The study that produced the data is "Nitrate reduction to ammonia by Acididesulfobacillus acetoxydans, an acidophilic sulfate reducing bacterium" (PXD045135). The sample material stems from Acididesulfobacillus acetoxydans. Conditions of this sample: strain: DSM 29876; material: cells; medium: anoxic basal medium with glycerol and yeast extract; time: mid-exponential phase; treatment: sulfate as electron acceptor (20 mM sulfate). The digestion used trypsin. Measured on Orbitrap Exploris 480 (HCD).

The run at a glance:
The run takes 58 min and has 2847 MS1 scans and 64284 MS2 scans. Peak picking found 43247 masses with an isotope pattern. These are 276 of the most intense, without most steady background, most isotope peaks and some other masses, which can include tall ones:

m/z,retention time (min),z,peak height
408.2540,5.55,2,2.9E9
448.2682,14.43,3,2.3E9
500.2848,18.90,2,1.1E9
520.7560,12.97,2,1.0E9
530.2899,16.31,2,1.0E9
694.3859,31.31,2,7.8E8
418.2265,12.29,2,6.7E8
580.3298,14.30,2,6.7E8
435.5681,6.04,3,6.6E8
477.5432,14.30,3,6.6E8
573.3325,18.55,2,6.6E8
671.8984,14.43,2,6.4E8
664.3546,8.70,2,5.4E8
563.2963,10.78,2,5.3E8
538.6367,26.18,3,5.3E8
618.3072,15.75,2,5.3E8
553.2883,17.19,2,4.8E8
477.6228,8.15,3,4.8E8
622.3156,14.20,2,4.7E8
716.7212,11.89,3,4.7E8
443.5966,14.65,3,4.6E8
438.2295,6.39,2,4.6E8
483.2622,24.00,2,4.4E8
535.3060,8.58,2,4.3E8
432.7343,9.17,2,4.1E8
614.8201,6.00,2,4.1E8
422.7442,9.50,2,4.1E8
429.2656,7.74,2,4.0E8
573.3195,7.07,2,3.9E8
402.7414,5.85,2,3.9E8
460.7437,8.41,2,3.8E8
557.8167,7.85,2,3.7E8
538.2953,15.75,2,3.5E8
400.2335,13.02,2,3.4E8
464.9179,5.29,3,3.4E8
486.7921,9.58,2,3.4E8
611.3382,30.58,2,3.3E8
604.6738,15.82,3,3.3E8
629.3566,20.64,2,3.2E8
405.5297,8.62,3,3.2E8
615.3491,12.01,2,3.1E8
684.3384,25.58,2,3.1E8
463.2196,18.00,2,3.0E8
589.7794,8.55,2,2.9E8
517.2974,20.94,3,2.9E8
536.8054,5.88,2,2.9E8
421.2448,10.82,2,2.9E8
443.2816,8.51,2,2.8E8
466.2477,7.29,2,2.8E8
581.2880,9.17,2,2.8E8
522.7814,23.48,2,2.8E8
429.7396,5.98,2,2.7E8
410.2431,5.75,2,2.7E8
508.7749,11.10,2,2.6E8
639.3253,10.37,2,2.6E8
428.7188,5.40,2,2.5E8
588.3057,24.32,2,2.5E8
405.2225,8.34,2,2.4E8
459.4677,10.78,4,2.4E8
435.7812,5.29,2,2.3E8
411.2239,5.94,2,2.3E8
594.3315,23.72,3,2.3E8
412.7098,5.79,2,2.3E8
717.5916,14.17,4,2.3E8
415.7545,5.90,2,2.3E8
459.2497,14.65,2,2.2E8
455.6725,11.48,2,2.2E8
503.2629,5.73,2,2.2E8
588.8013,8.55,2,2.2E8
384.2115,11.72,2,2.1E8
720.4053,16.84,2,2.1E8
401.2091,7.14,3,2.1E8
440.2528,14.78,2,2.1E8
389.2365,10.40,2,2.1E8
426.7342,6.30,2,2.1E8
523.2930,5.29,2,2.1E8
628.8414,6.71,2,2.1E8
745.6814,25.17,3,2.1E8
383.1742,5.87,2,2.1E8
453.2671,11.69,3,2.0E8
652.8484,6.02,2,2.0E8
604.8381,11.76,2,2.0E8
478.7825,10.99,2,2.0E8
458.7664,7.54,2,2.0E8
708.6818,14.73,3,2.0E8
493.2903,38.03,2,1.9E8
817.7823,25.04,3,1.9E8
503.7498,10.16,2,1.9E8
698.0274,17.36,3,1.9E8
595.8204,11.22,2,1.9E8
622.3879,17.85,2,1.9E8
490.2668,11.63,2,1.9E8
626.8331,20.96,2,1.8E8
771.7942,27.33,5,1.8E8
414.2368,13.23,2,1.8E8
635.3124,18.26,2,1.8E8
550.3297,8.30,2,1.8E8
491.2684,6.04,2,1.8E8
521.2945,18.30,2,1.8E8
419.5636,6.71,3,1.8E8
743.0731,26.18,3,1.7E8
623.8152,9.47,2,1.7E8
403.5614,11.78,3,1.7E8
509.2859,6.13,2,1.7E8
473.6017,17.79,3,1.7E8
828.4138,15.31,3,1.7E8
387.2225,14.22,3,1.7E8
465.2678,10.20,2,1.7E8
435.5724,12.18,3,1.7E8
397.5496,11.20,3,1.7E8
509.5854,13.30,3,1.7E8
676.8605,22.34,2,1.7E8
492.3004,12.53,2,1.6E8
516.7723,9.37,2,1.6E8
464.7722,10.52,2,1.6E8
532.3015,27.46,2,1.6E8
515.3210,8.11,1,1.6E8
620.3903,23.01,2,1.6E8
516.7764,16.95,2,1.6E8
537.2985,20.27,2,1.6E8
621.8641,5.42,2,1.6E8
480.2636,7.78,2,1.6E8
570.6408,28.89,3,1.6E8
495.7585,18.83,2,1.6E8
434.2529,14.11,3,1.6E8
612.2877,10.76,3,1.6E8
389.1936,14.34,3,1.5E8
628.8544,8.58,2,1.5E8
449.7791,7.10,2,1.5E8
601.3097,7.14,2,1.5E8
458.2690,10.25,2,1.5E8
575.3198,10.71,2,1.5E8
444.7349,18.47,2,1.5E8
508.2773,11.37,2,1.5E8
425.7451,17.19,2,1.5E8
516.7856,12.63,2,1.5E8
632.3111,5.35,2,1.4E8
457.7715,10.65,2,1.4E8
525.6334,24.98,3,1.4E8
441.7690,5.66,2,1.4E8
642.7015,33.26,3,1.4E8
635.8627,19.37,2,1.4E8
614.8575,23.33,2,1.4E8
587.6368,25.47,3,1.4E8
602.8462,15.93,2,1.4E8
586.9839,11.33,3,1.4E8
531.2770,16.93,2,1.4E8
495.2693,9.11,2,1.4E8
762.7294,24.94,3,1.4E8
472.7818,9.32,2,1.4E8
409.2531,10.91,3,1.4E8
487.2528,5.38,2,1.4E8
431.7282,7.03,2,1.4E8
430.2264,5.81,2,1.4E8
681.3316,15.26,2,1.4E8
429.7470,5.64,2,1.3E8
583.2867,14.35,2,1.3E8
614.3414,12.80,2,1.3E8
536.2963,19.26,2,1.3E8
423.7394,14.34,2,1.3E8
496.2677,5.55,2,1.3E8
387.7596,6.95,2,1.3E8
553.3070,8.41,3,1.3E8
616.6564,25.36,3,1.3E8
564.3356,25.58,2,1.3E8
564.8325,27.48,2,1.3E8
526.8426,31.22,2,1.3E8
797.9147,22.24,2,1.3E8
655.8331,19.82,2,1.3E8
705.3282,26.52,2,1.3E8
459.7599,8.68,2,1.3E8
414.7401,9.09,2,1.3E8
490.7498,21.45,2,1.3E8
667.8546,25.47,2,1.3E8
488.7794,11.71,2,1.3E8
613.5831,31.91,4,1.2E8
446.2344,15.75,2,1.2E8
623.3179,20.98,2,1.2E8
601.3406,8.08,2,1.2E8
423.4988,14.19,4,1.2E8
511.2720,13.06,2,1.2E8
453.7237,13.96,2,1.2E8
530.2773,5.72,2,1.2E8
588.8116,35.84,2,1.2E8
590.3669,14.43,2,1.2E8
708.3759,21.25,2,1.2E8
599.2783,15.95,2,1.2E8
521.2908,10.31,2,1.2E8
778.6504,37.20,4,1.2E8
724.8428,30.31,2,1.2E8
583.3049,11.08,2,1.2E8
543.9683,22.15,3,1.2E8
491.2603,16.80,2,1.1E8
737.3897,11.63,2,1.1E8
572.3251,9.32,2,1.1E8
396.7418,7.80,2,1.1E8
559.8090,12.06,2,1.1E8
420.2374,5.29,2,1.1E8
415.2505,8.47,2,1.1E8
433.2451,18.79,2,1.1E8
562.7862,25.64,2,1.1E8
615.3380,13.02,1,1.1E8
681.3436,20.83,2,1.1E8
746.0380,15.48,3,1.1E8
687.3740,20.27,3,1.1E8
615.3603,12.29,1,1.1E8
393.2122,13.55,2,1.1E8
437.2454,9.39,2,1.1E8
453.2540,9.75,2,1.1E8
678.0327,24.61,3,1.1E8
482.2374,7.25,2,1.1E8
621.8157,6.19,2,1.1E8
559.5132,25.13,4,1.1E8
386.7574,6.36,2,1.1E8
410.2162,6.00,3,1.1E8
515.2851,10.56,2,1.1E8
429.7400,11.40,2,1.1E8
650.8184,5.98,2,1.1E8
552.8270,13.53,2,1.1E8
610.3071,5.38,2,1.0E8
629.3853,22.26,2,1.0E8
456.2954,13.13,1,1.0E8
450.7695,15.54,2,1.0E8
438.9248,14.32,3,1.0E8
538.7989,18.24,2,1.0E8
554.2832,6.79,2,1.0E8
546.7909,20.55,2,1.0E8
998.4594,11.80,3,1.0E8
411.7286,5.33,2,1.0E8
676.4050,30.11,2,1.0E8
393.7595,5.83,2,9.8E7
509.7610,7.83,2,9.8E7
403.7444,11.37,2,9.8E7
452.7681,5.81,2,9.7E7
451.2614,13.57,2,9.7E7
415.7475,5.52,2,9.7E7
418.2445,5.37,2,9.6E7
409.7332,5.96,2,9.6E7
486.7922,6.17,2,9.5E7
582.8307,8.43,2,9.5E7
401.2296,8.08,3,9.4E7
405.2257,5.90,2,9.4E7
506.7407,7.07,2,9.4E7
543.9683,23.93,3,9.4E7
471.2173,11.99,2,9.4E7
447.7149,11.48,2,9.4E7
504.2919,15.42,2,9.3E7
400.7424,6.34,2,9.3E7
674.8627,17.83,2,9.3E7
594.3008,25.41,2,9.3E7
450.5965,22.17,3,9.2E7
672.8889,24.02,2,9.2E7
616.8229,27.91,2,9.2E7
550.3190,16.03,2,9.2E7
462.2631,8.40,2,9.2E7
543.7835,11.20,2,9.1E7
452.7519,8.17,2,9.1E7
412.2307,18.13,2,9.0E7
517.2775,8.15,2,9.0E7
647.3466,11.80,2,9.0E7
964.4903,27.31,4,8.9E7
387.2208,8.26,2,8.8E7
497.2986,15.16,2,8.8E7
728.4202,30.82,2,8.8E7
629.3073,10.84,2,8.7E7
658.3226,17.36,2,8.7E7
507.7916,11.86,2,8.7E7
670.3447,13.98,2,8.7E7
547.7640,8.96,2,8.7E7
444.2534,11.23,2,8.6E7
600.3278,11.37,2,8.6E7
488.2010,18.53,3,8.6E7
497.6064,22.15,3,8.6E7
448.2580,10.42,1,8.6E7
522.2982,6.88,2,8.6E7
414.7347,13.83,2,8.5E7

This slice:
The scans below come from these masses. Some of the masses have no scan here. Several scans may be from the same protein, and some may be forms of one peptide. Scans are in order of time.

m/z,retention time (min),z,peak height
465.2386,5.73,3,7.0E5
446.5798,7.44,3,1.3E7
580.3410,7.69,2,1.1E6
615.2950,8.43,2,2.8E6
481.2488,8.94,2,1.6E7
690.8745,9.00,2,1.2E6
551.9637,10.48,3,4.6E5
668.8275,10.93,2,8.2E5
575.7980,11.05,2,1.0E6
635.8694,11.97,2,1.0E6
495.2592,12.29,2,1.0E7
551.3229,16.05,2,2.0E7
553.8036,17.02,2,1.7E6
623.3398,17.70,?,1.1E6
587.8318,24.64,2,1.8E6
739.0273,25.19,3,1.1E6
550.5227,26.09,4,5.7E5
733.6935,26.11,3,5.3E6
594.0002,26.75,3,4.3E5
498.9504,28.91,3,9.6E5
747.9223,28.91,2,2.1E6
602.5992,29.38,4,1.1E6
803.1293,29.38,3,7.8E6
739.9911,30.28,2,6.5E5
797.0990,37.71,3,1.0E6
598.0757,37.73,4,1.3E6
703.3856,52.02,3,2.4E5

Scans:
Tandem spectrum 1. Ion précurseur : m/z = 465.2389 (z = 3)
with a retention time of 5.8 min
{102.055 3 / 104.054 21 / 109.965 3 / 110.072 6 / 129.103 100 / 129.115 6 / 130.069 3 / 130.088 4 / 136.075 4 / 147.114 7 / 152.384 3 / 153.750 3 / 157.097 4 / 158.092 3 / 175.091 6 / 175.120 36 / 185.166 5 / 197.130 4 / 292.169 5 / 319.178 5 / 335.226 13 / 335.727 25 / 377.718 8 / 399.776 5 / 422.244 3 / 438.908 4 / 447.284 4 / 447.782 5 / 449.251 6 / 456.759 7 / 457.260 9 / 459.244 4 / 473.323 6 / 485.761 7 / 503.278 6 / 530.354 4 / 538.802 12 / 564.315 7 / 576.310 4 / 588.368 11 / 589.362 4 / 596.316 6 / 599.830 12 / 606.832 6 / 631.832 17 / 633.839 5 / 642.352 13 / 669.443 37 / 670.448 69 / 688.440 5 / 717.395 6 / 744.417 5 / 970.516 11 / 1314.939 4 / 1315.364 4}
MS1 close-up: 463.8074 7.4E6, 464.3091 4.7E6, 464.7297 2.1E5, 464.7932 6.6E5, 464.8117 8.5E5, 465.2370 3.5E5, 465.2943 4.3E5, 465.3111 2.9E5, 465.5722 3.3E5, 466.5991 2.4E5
Likeliest peptide: MADAM(ox)AEKGLGKR (confidence 99%)
Assignments: 102.06 is Imm-E, 104.05 is Imm-M, 129.12 is Imm-R, 158.09 is y1-NH3+, 175.09 is a2+, 175.12 is y1+, 473.32 is y4+, 503.28 is y9++, 538.80 is y10++, 564.32 is y11-CH4SO++, 596.32 is y11++, 599.83 is y12-CH4SO++, 631.83 is y12++

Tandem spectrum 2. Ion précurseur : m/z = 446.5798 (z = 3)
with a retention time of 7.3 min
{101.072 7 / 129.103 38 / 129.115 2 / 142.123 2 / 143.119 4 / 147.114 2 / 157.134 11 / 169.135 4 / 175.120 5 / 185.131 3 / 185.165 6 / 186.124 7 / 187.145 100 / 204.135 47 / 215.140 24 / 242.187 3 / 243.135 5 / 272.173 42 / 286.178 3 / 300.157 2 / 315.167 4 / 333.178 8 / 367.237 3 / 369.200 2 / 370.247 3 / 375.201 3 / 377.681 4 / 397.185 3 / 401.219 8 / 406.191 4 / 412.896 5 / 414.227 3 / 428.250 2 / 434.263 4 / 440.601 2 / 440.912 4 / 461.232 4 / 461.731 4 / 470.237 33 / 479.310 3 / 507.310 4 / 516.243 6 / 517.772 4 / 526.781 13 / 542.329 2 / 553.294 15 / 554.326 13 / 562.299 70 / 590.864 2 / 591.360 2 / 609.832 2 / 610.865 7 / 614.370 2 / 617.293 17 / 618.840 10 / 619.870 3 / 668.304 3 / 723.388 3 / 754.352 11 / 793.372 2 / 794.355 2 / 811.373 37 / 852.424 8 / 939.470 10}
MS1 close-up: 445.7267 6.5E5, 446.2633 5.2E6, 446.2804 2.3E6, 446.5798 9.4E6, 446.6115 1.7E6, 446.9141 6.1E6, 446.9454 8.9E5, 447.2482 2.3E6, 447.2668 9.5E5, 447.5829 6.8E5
Likeliest peptide: TLALKGHTDEPR (confidence 99%)
Assignments: 129.12 is Imm-R, 157.13 is internal LA-CO, 175.12 is y1+, 185.13 is internal LA, 186.12 is internal KG, 187.15 is a2+, 215.14 is b2+, 242.19 is internal LK, 272.17 is y2+, 286.18 is b3+, 370.25 is internal ALKG, 375.20 is y10+++, 377.68 is y6++, 397.19 is y7-H2O++, 401.22 is y3+, 406.19 is y7++, 412.90 is y11+++, 461.23 is y8-H2O++, 461.73 is y8-H2O++ isotope, 470.24 is y8++, 516.24 is y4+, 517.77 is y9-H2O++, 526.78 is y9++, 553.29 is y10-H2O++, 562.30 is y10++, 609.83 is y11-H2O++, 617.29 is y5+, 618.84 is y11++, 754.35 is y6+, 794.36 is y7-NH3+, 811.37 is y7+, 939.47 is y8+

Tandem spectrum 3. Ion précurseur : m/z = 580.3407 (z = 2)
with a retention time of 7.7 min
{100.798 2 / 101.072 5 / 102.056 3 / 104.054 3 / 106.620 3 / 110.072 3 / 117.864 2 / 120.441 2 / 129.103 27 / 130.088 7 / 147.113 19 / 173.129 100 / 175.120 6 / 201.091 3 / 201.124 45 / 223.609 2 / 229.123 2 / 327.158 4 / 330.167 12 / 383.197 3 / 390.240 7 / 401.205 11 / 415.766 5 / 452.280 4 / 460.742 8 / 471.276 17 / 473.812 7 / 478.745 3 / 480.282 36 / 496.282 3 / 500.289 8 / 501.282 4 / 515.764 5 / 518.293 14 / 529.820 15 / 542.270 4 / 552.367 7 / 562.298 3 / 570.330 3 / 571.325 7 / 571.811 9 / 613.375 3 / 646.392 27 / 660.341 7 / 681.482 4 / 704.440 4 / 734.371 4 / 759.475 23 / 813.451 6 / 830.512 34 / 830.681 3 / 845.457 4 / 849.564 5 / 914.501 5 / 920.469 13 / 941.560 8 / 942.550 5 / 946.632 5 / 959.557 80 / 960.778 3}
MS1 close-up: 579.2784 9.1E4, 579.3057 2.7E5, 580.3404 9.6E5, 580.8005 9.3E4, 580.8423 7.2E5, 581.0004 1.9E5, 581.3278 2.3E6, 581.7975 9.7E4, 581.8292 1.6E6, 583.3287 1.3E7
Likeliest peptide: TVEALKQSGVK (confidence 99%)
Assignments: 101.07 is Imm-Q, 102.06 is Imm-E, 129.10 is y1-H2O+, 130.09 is y1-NH3+, 147.11 is y1+, 173.13 is a2+, 201.12 is b2+, 330.17 is b3+, 383.20 is b4-H2O+, 390.24 is y4+, 401.21 is b4+, 471.28 is y9-H2O++, 480.28 is y9++, 496.28 is b5-H2O+, 500.29 is y5-H2O+, 518.29 is y5+, 529.82 is y10++, 646.39 is y6+, 759.48 is y7+, 830.51 is y8+, 914.50 is b9+, 959.56 is y9+

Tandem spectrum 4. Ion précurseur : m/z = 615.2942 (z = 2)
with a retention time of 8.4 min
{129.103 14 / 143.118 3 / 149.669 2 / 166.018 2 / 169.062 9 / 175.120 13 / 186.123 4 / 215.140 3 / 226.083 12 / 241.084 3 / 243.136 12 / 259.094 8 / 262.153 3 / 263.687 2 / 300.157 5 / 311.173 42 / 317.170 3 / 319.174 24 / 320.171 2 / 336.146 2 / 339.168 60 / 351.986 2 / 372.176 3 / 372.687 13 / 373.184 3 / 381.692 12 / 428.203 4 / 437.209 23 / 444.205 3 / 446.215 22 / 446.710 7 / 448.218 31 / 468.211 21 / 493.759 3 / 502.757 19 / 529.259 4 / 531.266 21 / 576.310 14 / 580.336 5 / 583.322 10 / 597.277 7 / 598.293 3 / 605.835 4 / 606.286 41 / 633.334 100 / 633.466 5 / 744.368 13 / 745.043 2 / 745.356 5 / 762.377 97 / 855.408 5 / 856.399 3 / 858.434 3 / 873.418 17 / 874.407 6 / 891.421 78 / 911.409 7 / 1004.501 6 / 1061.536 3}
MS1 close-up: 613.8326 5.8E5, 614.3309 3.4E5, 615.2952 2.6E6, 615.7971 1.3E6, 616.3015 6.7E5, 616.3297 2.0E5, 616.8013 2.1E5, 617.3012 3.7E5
Likeliest peptide: AN(-nh3)GLEEGKEGSR (confidence 75%)
Assignments: 169.06 is b2+, 175.12 is y1+, 186.12 is internal GK, 215.14 is internal LE-CO, 226.08 is b3+, 241.08 is internal EE-H2O, 243.14 is internal LE, 259.09 is internal EE, 262.15 is y2+, 300.16 is internal GLE, 311.17 is a4+, 317.17 is y6++, 319.17 is y3+, 339.17 is b4+, 372.18 is internal LEE, 372.69 is y7-H2O++, 373.18 is y7-NH3++, 381.69 is y7++, 437.21 is y8-H2O++, 446.22 is y8++, 448.22 is y4+, 468.21 is b5+, 502.76 is y9++, 531.27 is y10++, 576.31 is y5+, 606.29 is precursor-H2O++, 633.33 is y6+, 744.37 is y7-H2O+, 745.36 is y7-NH3+, 762.38 is y7+, 873.42 is y8-H2O+, 891.42 is y8+, 911.41 is b9+, 1004.50 is y9+, 1061.54 is y10+

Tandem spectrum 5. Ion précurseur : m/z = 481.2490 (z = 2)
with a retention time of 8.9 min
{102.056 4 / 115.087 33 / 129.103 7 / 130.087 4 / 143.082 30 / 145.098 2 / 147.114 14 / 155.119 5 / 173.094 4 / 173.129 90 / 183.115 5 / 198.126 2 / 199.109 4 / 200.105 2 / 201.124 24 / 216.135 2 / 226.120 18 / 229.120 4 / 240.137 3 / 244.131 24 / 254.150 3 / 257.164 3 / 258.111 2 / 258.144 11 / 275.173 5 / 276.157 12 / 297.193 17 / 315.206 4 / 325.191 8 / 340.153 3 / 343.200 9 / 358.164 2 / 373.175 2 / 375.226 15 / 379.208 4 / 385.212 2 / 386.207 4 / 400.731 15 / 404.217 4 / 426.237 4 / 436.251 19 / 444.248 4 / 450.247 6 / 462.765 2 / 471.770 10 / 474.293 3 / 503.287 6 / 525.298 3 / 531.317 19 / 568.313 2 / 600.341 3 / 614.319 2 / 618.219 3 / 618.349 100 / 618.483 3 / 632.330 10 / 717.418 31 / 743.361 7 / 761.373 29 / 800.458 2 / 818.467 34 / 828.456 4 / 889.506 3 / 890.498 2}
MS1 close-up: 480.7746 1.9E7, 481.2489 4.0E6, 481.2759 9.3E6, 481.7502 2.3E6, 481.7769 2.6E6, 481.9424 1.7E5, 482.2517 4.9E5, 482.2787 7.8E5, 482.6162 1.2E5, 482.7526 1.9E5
Likeliest peptide: SLEEVEQK (confidence 99%)
Assignments: 102.06 is Imm-E, 129.10 is y1-H2O+, 130.09 is y1-NH3+, 147.11 is y1+, 173.13 is a2+, 183.12 is b2-H2O+, 201.12 is b2+, 257.16 is y2-H2O+, 258.14 is y2-NH3+, 275.17 is y2+, 340.15 is internal EEV-H2O, 358.16 is internal EEV, 386.21 is y3-H2O+, 404.22 is y3+, 503.29 is y4+, 614.32 is y5-H2O+, 632.33 is y5+, 743.36 is y6-H2O+, 761.37 is y6+
Apparently also in the isolation window: AATVSGVVEK, 2+, precursor 480.77. Ions: 143.08 is b2+, 244.13 is b3+, 276.16 is y2+, 343.20 is b4+, 375.23 is y3+, 474.29 is y4+, 531.32 is y5+, 618.35 is y6+, 717.42 is y7+, 818.47 is y8+, 889.51 is y9+

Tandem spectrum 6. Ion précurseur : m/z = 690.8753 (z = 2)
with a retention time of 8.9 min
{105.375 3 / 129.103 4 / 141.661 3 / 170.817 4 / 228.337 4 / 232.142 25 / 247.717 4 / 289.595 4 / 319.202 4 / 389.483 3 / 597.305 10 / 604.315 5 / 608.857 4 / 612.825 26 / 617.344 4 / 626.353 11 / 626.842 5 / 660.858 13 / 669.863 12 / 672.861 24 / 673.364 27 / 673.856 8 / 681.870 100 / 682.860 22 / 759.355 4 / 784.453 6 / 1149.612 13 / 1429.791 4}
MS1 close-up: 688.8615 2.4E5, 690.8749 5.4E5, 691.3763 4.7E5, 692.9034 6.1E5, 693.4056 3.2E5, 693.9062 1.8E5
Likeliest peptide: EVRPDRLAPDGR (confidence 90%)
Assignments: 232.14 is y2+, 597.31 is b5+, 617.34 is y11-H2O++, 626.35 is y11++, 681.87 is precursor-H2O++, 784.45 is y7+, 1149.61 is b10+

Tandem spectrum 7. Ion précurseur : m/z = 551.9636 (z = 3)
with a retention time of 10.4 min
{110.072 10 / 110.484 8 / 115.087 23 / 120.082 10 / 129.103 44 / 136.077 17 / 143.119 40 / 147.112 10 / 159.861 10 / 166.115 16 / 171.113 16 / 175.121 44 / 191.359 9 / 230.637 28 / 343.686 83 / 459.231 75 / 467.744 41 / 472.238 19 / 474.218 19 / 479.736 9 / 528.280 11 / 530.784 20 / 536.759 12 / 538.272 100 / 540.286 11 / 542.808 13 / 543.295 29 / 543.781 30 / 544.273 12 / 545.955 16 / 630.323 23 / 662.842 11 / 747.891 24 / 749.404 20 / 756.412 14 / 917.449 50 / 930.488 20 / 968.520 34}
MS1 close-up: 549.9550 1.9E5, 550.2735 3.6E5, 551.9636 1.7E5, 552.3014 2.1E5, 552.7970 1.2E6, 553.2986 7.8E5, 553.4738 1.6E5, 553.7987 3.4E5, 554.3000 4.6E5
Likeliest peptide: AAGLIREAGEPEERR (confidence 99%)
Assignments: 115.09 is a2+, 166.12 is y2++, 175.12 is y1+, 230.64 is y3++, 343.69 is y5++, 472.24 is y8++, 536.76 is y9++, 662.84 is y11-NH3++, 747.89 is y13-NH3++, 756.41 is y13++, 968.52 is b10+

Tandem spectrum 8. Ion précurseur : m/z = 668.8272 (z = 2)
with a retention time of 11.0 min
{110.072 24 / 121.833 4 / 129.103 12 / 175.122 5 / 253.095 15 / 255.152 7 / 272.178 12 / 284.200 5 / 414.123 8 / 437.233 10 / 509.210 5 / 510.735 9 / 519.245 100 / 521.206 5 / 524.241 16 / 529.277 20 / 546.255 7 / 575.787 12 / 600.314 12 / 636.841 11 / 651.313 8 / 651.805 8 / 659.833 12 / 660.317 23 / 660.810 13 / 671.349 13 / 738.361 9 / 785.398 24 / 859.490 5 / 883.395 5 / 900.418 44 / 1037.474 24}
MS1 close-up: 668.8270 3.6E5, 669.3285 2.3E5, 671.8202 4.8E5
Likeliest peptide: WLHDNAAPQER (confidence 99%)
Assignments: 110.07 is Imm-H, 175.12 is y1+, 253.10 is internal HD, 272.18 is a2+, 437.23 is b3+, 510.74 is y9-NH3++, 519.25 is y9++, 529.28 is y4+, 575.79 is y10++, 600.31 is y5+, 659.83 is precursor-H2O++, 660.32 is precursor-NH3++, 671.35 is y6+, 785.40 is y7+, 883.40 is y8-NH3+, 900.42 is y8+, 1037.47 is y9+

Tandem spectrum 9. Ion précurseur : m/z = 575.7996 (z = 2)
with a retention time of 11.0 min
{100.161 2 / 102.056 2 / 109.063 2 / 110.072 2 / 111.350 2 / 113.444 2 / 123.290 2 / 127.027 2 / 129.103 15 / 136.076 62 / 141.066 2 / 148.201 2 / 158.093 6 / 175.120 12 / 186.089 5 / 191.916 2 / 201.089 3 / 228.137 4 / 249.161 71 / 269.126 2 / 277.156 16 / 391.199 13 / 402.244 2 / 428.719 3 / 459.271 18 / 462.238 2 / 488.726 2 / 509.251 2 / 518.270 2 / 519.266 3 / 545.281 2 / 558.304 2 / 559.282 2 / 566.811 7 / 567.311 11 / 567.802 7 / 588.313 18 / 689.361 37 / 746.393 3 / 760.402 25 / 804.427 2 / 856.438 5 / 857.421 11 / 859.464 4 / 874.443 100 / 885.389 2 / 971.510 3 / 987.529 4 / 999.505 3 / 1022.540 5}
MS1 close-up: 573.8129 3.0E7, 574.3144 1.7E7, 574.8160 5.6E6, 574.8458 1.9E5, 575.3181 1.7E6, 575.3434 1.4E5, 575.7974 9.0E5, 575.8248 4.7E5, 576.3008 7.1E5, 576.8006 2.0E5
Likeliest peptide: YINATEGGAVR (confidence 99%)
Assignments: 102.06 is Imm-E, 136.08 is Imm-Y, 158.09 is y1-NH3+, 175.12 is y1+, 186.09 is internal NA, 228.14 is internal IN, 249.16 is a2+, 277.16 is b2+, 391.20 is b3+, 402.24 is y4+, 428.72 is y9-H2O++, 459.27 is y5+, 462.24 is b4+, 588.31 is y6+, 689.36 is y7+, 760.40 is y8+, 856.44 is y9-H2O+, 857.42 is y9-NH3+, 874.44 is y9+, 987.53 is y10+

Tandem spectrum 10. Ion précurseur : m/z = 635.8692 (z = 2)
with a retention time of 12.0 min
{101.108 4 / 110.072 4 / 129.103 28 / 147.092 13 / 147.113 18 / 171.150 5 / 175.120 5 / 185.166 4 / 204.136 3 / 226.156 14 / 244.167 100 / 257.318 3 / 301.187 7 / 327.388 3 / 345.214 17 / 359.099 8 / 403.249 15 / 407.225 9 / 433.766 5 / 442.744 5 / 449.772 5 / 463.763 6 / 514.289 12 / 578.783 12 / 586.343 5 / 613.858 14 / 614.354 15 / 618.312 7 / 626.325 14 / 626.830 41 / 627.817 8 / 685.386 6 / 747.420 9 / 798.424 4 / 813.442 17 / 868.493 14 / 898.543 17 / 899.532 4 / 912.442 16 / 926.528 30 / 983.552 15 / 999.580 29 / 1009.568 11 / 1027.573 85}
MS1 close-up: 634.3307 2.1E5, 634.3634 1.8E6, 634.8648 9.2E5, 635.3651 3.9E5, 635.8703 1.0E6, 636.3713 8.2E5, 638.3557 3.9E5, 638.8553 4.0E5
Likeliest peptide: VFRPGQAGITPK (confidence 99%)
Assignments: 101.11 is Imm-K, 129.10 is y1-H2O+, 147.11 is y1+, 226.16 is y2-H2O+, 244.17 is y2+, 345.21 is y3+, 403.25 is b3+, 407.23 is b8++, 463.76 is b9++, 514.29 is b10++, 586.34 is y11++, 685.39 is b6+, 813.44 is b8+, 868.49 is y9+, 926.53 is b9+, 999.58 is a10+, 1009.57 is b10-H2O+, 1027.57 is b10+

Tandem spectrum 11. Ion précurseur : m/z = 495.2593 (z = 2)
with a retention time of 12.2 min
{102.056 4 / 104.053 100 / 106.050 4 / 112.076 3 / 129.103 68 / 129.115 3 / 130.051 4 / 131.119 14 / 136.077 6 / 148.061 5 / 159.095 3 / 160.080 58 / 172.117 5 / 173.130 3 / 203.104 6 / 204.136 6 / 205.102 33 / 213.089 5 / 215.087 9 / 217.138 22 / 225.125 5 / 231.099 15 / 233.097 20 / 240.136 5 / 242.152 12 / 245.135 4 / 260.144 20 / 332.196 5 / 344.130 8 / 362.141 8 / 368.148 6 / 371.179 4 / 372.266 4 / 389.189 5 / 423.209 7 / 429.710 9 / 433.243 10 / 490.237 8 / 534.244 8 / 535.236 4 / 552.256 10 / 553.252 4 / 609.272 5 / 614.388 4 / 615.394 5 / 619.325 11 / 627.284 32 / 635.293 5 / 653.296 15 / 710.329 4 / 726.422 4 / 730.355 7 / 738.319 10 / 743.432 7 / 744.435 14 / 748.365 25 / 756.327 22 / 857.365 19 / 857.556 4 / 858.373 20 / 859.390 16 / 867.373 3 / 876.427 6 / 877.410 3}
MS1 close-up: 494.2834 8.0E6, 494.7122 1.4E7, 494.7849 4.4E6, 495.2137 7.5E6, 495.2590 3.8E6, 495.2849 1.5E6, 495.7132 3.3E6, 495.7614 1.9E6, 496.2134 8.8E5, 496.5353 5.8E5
Likeliest peptide: LQEWTQGK (confidence 90%)
Assignments: 102.06 is Imm-E, 129.10 is y1-H2O+, 159.10 is Imm-W, 204.14 is y2+, 225.13 is b2-NH3+, 242.15 is b2+, 332.20 is y3+, 429.71 is y7-H2O++, 433.24 is y4+, 619.33 is y5+, 730.36 is y6-H2O+, 748.37 is y6+, 876.43 is y7+

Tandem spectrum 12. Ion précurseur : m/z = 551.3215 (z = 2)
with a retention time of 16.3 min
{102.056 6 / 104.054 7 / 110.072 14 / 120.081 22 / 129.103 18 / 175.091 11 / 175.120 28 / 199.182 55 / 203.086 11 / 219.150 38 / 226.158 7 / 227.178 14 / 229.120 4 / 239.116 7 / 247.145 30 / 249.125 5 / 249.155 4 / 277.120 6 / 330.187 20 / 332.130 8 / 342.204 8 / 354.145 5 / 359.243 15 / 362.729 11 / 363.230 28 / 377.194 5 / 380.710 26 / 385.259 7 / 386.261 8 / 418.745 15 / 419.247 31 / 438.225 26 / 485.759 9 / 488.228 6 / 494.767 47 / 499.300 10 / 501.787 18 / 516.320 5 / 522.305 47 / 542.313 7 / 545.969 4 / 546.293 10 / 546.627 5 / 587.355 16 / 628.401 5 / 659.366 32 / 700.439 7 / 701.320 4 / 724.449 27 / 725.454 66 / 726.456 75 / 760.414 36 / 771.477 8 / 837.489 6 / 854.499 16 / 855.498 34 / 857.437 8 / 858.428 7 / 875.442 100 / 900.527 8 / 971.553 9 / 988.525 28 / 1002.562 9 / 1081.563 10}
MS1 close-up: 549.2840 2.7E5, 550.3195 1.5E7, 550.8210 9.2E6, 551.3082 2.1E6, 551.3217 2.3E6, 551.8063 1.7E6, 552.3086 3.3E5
Likeliest peptide: none found
A peptide near this m/z would explain some peaks: MAEAIAAGIQK, 2+, precursor 551.80. Ions: 203.09 is b2+, 332.13 is b3+, 587.36 is y6+, 700.44 is y7+, 771.48 is y8+, 971.55 is y10+

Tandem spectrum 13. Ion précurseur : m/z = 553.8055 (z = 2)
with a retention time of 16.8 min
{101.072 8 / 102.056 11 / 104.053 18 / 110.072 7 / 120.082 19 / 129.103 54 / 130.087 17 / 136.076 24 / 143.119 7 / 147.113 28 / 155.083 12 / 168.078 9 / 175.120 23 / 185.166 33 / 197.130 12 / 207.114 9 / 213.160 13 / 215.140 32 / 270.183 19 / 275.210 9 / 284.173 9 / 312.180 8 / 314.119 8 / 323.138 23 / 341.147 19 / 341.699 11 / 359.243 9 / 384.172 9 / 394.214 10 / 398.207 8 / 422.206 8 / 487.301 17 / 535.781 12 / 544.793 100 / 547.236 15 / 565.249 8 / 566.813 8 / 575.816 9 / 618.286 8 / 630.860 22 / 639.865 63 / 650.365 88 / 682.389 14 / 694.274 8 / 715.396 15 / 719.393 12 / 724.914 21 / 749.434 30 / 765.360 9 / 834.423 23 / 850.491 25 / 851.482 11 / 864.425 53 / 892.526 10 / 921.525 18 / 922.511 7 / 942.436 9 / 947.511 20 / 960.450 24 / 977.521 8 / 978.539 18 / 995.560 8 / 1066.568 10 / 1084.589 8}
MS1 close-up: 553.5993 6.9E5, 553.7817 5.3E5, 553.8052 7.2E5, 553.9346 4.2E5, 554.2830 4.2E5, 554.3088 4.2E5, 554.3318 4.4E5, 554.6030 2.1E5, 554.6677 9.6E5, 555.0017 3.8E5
Likeliest peptide: QGATVYQALR (confidence 99%)
Assignments: 101.07 is a1+, 136.08 is Imm-Y, 168.08 is b2-H2O+, 175.12 is y1+, 341.15 is b4-NH3+, 359.24 is y3+, 487.30 is y4+, 544.79 is precursor-H2O++, 650.37 is y5+, 749.43 is y6+, 850.49 is y7+, 921.53 is y8+, 978.54 is y9+
Apparently also in the isolation window: QAMAYM(ox)LDEDTVKK, 3+, precursor 553.60. Ions: 147.11 is y1+, 275.21 is y2+, 565.25 is b5+, 719.39 is y6+, 834.42 is y7+, 947.51 is y8+

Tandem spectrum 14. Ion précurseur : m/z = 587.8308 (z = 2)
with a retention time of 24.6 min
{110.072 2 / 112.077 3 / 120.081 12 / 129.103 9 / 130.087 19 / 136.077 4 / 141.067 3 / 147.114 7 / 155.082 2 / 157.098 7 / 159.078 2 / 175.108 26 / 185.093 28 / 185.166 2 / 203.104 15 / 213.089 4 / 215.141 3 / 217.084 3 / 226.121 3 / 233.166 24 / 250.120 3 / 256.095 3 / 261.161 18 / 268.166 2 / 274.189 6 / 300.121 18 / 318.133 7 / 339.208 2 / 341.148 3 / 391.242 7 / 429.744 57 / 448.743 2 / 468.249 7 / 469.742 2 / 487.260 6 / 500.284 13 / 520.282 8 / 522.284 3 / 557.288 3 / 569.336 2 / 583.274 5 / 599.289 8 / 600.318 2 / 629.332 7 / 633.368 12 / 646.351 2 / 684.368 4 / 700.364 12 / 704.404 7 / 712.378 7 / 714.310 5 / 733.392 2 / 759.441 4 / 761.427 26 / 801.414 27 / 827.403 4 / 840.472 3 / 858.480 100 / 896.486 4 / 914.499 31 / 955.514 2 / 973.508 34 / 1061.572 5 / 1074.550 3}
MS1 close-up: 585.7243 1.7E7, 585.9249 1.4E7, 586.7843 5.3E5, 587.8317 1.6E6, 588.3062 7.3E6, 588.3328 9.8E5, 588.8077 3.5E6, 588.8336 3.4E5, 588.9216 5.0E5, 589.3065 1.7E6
Likeliest peptide: IFLTAEPEVR (confidence 99%)
Assignments: 120.08 is Imm-F, 233.17 is a2+, 261.16 is b2+, 274.19 is y2+, 448.74 is y8-H2O++, 500.28 is y4+, 522.28 is y9-H2O++, 629.33 is y5+, 700.36 is y6+, 801.41 is y7+, 896.49 is y8-H2O+, 914.50 is y8+, 1061.57 is y9+
Apparently also in the isolation window: TTDPGALEMLK, 2+, precursor 588.31. Ions: 147.11 is y1+, 203.10 is b2+, 318.13 is b3+, 391.24 is y3+, 520.28 is y4+, 633.37 is y5+, 704.40 is y6+, 761.43 is y7+, 858.48 is y8+, 973.51 is y9+, 1074.55 is y10+

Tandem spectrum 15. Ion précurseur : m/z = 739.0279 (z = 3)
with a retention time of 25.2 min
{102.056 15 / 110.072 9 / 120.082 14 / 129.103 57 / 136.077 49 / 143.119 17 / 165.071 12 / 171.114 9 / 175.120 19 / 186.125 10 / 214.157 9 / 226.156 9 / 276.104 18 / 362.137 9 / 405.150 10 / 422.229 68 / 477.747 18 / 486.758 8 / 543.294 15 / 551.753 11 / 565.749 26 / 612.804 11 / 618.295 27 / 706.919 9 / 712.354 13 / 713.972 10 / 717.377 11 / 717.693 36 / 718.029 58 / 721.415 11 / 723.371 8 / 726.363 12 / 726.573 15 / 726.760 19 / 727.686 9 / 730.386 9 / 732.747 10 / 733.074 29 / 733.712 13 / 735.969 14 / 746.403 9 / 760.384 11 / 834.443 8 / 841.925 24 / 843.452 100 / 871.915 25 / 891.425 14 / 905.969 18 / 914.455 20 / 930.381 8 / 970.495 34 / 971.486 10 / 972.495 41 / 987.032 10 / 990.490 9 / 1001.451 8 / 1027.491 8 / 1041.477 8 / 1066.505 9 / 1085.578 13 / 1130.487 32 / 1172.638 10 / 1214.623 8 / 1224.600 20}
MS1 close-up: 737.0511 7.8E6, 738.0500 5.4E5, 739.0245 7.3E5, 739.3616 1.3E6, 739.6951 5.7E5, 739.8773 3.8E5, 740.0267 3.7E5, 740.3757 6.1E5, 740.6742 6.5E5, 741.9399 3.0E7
Likeliest peptide: M(ox)QEKYSFAEIEPKWQER (confidence 99%)
Assignments: 102.06 is Imm-E, 120.08 is Imm-F, 136.08 is Imm-Y, 175.12 is y1+, 226.16 is internal PK, 276.10 is b2+, 405.15 is b3+, 422.23 is y6++, 477.75 is y7-H2O++, 486.76 is y7++, 543.29 is y8++, 565.75 is b9++, 618.30 is y4+, 717.69 is precursor-CH4SO+++, 718.03 is precursor-CH4SO+++ isotope, 746.40 is y5+, 760.38 is y12++, 841.93 is y13++, 843.45 is y6+, 905.97 is y14++, 970.50 is y15++, 972.50 is y7+, 1001.45 is b8+, 1085.58 is y8+, 1130.49 is b9+, 1214.62 is y9+

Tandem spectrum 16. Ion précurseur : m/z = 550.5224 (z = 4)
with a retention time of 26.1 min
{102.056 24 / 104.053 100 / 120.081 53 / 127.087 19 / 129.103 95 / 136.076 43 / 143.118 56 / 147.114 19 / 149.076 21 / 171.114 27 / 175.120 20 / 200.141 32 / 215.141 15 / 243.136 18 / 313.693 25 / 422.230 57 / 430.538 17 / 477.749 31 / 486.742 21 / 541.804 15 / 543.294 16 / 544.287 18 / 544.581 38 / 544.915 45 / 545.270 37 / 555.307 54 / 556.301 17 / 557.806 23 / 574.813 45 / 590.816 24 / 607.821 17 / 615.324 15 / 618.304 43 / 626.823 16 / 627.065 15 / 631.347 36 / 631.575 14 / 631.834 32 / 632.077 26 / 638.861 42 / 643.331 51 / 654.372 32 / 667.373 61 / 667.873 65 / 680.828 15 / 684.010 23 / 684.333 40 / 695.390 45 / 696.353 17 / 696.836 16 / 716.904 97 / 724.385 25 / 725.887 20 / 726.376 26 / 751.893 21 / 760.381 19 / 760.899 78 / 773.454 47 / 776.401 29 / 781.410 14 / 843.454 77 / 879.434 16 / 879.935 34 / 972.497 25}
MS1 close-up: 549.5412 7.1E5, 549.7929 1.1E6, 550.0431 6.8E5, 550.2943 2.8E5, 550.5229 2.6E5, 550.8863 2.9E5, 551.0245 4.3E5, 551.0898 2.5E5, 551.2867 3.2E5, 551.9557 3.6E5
Against scan 15, this peptide measures about 16.00 Da lighter. Recurring here: scan 15's y1+, y4+, y6+, y6++, y7+, y8++ and y12++.
Likeliest peptide: MQEKYSFAEIEPKWQER (confidence 99%)
Assignments: 102.06 is Imm-E, 104.05 is Imm-M, 120.08 is Imm-F, 136.08 is Imm-Y, 175.12 is y1+, 422.23 is y6++, 477.75 is y7-H2O++, 543.29 is y8++, 607.82 is y9++, 618.30 is y4+, 643.33 is y10++, 760.38 is y12++, 843.45 is y6+, 972.50 is y7+

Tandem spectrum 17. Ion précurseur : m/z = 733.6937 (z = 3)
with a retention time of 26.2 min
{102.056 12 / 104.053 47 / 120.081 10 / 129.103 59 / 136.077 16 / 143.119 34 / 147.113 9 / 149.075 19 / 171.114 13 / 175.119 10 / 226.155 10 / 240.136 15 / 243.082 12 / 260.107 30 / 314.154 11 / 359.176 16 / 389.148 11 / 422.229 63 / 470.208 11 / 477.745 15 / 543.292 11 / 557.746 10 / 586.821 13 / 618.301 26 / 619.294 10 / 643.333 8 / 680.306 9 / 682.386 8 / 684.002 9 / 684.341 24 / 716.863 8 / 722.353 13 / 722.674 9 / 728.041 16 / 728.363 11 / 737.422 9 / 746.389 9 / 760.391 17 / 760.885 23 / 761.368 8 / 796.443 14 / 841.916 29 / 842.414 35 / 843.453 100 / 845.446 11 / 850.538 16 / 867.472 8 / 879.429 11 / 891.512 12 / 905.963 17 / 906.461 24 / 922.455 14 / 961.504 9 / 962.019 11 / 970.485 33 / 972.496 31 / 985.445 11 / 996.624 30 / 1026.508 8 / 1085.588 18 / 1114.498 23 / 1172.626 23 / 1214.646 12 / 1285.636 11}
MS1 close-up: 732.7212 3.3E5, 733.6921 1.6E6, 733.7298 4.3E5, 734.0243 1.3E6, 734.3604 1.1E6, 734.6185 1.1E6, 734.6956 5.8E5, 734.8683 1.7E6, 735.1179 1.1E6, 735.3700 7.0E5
The same neutral mass as scan 16, in a different charge state and at about the same time. Recurring here: scan 16's y1+, y4+, y6+, y6++, y7+, y8++, y10++ and y12++.
Likeliest peptide: MQEKYSFAEIEPKWQER (confidence 99%)
Assignments: 102.06 is Imm-E, 104.05 is Imm-M, 120.08 is Imm-F, 136.08 is Imm-Y, 175.12 is y1+, 226.16 is internal PK, 243.08 is b2-NH3+, 260.11 is b2+, 389.15 is b3+, 422.23 is y6++, 477.75 is y7-H2O++, 543.29 is y8++, 557.75 is b9++, 618.30 is y4+, 643.33 is y10++, 680.31 is b5+, 716.86 is y11++, 746.39 is y5+, 760.39 is y12++, 841.92 is y13++, 842.41 is y13++ isotope, 843.45 is y6+, 905.96 is y14++, 906.46 is y14++ isotope, 970.49 is y15++, 972.50 is y7+, 985.45 is b8+, 1085.59 is y8+, 1114.50 is b9+, 1285.64 is y10+

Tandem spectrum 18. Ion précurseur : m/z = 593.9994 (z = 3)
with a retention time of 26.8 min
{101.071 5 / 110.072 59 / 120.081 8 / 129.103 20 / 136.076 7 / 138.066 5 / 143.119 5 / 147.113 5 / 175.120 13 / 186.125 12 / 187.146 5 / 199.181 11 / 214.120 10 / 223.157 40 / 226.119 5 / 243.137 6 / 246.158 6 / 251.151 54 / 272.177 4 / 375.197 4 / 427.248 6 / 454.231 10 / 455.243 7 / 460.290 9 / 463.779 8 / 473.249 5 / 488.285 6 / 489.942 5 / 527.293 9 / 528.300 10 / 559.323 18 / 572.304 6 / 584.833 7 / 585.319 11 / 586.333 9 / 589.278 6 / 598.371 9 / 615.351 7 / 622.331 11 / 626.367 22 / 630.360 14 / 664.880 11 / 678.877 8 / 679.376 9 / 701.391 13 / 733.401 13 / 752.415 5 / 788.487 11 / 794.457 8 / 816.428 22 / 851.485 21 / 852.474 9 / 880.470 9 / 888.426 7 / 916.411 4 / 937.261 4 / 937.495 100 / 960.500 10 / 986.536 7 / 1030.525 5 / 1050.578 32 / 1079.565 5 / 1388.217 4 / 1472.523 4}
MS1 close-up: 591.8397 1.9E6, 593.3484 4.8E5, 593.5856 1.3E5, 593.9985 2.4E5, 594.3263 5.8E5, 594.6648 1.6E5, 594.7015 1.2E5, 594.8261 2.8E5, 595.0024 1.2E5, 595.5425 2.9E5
Likeliest peptide: ERIQVPAGIDAAALEAR (confidence 99%)
Assignments: 101.07 is Imm-Q, 175.12 is y1+, 214.12 is internal AAA, 226.12 is internal PAG, 246.16 is y2+, 375.20 is y3+, 454.23 is internal PAGID, 488.29 is y4+, 527.29 is b4+, 559.32 is y5+, 598.37 is a5+, 626.37 is b5+, 630.36 is y6+, 701.39 is y7+, 794.46 is b7+, 816.43 is y8+, 851.49 is b8+, 986.54 is y10+
Apparently also in the isolation window: HLGFFLGGPSR, 2+, precursor 594.32. Ions: 251.15 is b2+, 455.24 is b4+, 473.25 is y5+, 586.33 is y6+, 733.40 is y7+, 880.47 is y8+, 937.50 is y9+, 1050.58 is y10+

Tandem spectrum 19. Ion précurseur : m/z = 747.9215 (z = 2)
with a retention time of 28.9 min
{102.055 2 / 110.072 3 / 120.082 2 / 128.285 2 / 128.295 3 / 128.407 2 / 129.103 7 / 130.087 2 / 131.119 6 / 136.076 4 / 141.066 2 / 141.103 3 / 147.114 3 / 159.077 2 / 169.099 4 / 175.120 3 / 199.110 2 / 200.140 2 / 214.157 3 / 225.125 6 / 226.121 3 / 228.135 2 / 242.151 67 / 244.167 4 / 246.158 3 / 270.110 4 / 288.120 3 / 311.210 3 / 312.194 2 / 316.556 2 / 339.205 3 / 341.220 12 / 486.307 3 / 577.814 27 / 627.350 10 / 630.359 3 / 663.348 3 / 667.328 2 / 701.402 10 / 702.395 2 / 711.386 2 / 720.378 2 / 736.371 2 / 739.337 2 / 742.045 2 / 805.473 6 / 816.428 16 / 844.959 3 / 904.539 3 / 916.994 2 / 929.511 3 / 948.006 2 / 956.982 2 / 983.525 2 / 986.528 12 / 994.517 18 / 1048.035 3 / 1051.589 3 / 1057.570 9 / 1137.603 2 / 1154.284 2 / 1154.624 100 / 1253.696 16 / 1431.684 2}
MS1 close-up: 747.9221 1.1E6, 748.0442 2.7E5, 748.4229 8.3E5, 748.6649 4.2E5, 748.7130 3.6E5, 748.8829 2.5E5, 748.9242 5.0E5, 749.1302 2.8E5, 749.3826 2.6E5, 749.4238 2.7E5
Compared with scan 18, the neutral mass is about 285.15 Da lighter. Recurring here: scan 18's y1+, y2+, y6+, y7+, y8+ and y10+. Moved by the same mass: scan 18's b4+ to 242.15 (b2+ here), b5+ to 341.22 (b3+ here).
Likeliest peptide: IQVPAGIDAAALEAR (confidence 99%)
Assignments: 102.06 is Imm-E, 141.10 is internal PA-CO, 169.10 is internal PA, 175.12 is y1+, 200.14 is internal QV-CO, 214.16 is a2+, 225.13 is b2-NH3+, 226.12 is internal PAG, 228.14 is internal QV, 242.15 is b2+, 246.16 is y2+, 339.21 is internal PAGI, 341.22 is b3+, 577.81 is y12++, 627.35 is y13++, 630.36 is y6+, 701.40 is y7+, 816.43 is y8+, 929.51 is y9+, 986.53 is y10+, 1057.57 is y11+, 1137.60 is y12-NH3+, 1154.62 is y12+, 1253.70 is y13+

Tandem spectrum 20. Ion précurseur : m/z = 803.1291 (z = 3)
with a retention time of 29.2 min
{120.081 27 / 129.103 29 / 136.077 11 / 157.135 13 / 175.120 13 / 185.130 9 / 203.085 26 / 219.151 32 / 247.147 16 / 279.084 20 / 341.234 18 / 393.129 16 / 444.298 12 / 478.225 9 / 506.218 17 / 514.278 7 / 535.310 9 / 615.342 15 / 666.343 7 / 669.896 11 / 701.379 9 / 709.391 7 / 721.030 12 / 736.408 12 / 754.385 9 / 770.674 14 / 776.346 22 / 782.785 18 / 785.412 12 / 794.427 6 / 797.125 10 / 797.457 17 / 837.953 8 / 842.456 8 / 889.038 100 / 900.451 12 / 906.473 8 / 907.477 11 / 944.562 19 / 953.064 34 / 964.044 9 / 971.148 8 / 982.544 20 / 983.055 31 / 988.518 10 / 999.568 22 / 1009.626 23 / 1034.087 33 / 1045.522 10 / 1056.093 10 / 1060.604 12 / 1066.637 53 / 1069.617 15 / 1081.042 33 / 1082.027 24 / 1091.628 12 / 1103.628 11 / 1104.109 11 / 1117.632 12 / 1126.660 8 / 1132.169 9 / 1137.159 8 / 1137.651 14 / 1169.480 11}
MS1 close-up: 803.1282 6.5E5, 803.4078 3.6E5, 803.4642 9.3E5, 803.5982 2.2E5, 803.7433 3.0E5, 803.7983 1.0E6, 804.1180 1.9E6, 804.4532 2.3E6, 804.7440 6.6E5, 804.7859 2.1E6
Likeliest peptide: AIRPLVQAFGERPQALSEVGLR (confidence 90%)
Assignments: 120.08 is Imm-F, 157.14 is a2+, 175.12 is y1+, 185.13 is b2+, 341.23 is b3+, 444.30 is y4+, 535.31 is y10++, 669.90 is b12++, 797.13 is precursor-H2O+++, 797.46 is precursor-NH3+++, 982.54 is b18++, 1034.09 is y19++, 1060.60 is b20++, 1069.62 is y10+, 1103.63 is y20-NH3++

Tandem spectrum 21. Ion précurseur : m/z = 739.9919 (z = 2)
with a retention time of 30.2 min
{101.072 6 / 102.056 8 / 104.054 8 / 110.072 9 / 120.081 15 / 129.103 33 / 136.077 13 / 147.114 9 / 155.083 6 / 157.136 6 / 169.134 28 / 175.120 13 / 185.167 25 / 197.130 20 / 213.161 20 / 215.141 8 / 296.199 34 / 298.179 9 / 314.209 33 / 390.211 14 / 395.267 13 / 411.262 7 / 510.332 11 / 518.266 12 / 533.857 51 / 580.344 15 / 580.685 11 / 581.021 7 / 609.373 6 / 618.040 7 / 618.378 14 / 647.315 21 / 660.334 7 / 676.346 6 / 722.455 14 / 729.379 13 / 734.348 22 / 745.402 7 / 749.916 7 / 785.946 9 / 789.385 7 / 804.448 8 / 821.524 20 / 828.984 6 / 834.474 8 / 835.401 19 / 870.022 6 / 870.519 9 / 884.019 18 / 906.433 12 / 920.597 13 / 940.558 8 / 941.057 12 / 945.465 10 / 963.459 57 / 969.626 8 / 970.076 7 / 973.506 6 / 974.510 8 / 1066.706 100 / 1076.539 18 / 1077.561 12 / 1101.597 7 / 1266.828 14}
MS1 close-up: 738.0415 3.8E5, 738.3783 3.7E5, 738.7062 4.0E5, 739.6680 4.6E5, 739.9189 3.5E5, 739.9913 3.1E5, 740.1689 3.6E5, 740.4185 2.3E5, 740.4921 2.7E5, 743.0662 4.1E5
Likeliest peptide: VITVPGKLVNLVVK (confidence 90%)
Assignments: 129.10 is y1-H2O+, 147.11 is y1+, 185.17 is a2+, 213.16 is b2+, 296.20 is b3-H2O+, 314.21 is b3+, 395.27 is b4-H2O+, 510.33 is b5+, 533.86 is y10++, 609.37 is internal PGKLVN, 1066.71 is y10+, 1266.83 is y12+
Apparently also in the isolation window: PVTLVKERFPSKVGEVILGATSEQGGTR, 4+, precursor 739.67. Ions: 175.12 is y1+, 197.13 is b2+, 298.18 is b3+, 390.21 is y4+, 411.26 is b4+, 647.32 is y6+, 734.35 is y7+, 835.40 is y8+, 906.43 is y9+, 963.46 is y10+, 1076.54 is y11+

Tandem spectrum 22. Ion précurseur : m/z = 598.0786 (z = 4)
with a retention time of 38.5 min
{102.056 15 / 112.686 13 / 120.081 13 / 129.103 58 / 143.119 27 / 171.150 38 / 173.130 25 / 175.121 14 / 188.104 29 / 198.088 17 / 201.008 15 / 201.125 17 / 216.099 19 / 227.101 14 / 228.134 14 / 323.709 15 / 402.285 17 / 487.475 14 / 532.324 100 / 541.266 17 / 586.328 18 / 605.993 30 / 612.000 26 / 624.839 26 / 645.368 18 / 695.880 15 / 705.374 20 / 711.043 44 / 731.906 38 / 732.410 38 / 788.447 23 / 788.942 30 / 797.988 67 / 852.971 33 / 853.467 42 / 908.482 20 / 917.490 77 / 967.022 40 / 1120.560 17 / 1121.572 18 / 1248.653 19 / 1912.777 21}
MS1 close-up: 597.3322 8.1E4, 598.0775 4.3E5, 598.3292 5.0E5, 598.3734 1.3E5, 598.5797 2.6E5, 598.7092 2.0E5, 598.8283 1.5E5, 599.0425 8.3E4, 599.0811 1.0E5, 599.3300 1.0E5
Likeliest peptide: AGINTVEELTLKTEEDMIKVR (confidence 99%)
Assignments: 102.06 is Imm-E, 175.12 is y1+, 323.71 is y5++, 402.29 is y3+, 612.00 is y15+++, 624.84 is y10++, 731.91 is y12++, 732.41 is y12++ isotope, 788.45 is y13++, 788.94 is y13++ isotope, 852.97 is y14++, 853.47 is y14++ isotope, 908.48 is y15-H2O++, 917.49 is y15++, 967.02 is y16++, 1120.56 is y9+, 1121.57 is y9+ isotope, 1248.65 is y10+

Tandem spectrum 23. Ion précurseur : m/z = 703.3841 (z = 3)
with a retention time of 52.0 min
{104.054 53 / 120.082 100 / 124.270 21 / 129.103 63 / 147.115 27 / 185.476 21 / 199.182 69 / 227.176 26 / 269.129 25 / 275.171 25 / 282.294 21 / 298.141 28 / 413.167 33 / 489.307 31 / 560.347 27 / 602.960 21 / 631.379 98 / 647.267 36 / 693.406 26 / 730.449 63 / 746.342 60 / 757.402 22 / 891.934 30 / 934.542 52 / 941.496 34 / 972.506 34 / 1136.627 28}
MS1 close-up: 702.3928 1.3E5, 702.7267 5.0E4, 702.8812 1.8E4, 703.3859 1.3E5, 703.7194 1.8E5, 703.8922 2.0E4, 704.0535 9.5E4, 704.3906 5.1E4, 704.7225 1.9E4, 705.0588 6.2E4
Likeliest peptide: ILPAEDYAVMAGFVAATLQK (confidence 90%)
Assignments: 104.05 is Imm-M, 120.08 is Imm-F, 129.10 is y1-H2O+, 147.12 is y1+, 199.18 is a2+, 227.18 is b2+, 275.17 is y2+, 298.14 is internal PAE, 413.17 is internal PAED, 489.31 is y4+, 560.35 is y5+, 631.38 is y6+, 647.27 is internal PAEDYA, 730.45 is y7+, 934.54 is y9+, 941.50 is y18++, 972.51 is b9+, 1136.63 is y11+

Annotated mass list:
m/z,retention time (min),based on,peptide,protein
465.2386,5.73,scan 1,MADAM(ox)AEKGLGKR,leuS
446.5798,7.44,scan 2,TLALKGHTDEPR,rpoA
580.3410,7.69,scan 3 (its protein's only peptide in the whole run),TVEALKQSGVK,Cobalamin (Vitamin B12)-binding domain protein (A0A8S0X0K3) (rests on one peptide)
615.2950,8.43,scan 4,AN(-nh3)GLEEGKEGSR (uncertain),"cmk, if the peptide is right"
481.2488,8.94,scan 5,SLEEVEQK,rpoA
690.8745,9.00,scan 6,EVRPDRLAPDGR,leuS
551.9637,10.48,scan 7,AAGLIREAGEPEERR,6-hydroxymethylpterin diphosphokinase MptE-like (A0A8S0WI92)
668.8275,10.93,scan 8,WLHDNAAPQER,6-hydroxymethylpterin diphosphokinase MptE-like (A0A8S0WI92)
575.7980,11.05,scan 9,YINATEGGAVR,6-hydroxymethylpterin diphosphokinase MptE-like (A0A8S0WI92)
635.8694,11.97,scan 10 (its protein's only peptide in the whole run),VFRPGQAGITPK,Flagellar protein FliL (A0A8S0WHW7) (rests on one peptide)
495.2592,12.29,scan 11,LQEWTQGK,leuS
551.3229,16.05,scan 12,unknown,-
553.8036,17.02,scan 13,QGATVYQALR,6-hydroxymethylpterin diphosphokinase MptE-like (A0A8S0WI92)
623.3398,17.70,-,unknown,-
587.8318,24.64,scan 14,IFLTAEPEVR,cmk
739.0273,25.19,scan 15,M(ox)QEKYSFAEIEPKWQER,leuS
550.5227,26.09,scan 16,MQEKYSFAEIEPKWQER,leuS
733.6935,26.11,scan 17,MQEKYSFAEIEPKWQER,leuS
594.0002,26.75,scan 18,ERIQVPAGIDAAALEAR,leuS
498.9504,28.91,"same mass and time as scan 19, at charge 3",IQVPAGIDAAALEAR,leuS
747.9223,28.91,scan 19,IQVPAGIDAAALEAR,leuS
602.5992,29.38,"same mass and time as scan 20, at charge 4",AIRPLVQAFGERPQALSEVGLR,DUF3786 domain-containing protein (A0A8S0XCK6)
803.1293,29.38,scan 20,AIRPLVQAFGERPQALSEVGLR,DUF3786 domain-containing protein (A0A8S0XCK6)
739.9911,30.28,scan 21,VITVPGKLVNLVVK,leuS
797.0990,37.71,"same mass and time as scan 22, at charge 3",AGINTVEELTLKTEEDMIKVR,rpoA
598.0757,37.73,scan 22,AGINTVEELTLKTEEDMIKVR,rpoA
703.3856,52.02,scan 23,ILPAEDYAVMAGFVAATLQK,DUF3786 domain-containing protein (A0A8S0XCK6)

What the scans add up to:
- Scans 1, 6, 11, 15, 16, 17, 18, 19 and 21: 7 peptides of Leucine--tRNA ligase (leuS, A0A8S0VVF4). These scans cover residues 1-17, 405-417, 663-674, 808-824, 831-838 and 843-856 of its 856 residues.
- Scans 2, 5 and 22: 3 peptides of DNA-directed RNA polymerase subunit alpha (rpoA, A0A8S0W1Z5). These scans cover residues 84-95, 269-289 and 295-302 of its 315 residues.
- Scans 7, 8, 9 and 13: 4 peptides of 6-hydroxymethylpterin diphosphokinase MptE-like (DEACI_2056, A0A8S0WI92). These scans cover residues 18-32, 38-47, 431-441 and 443-453 of its 656 residues.
- Scans 20 and 23: 2 peptides of DUF3786 domain-containing protein (DEACI_1749, A0A8S0XCK6). These scans cover residues 108-129 and 178-197 of its 202 residues.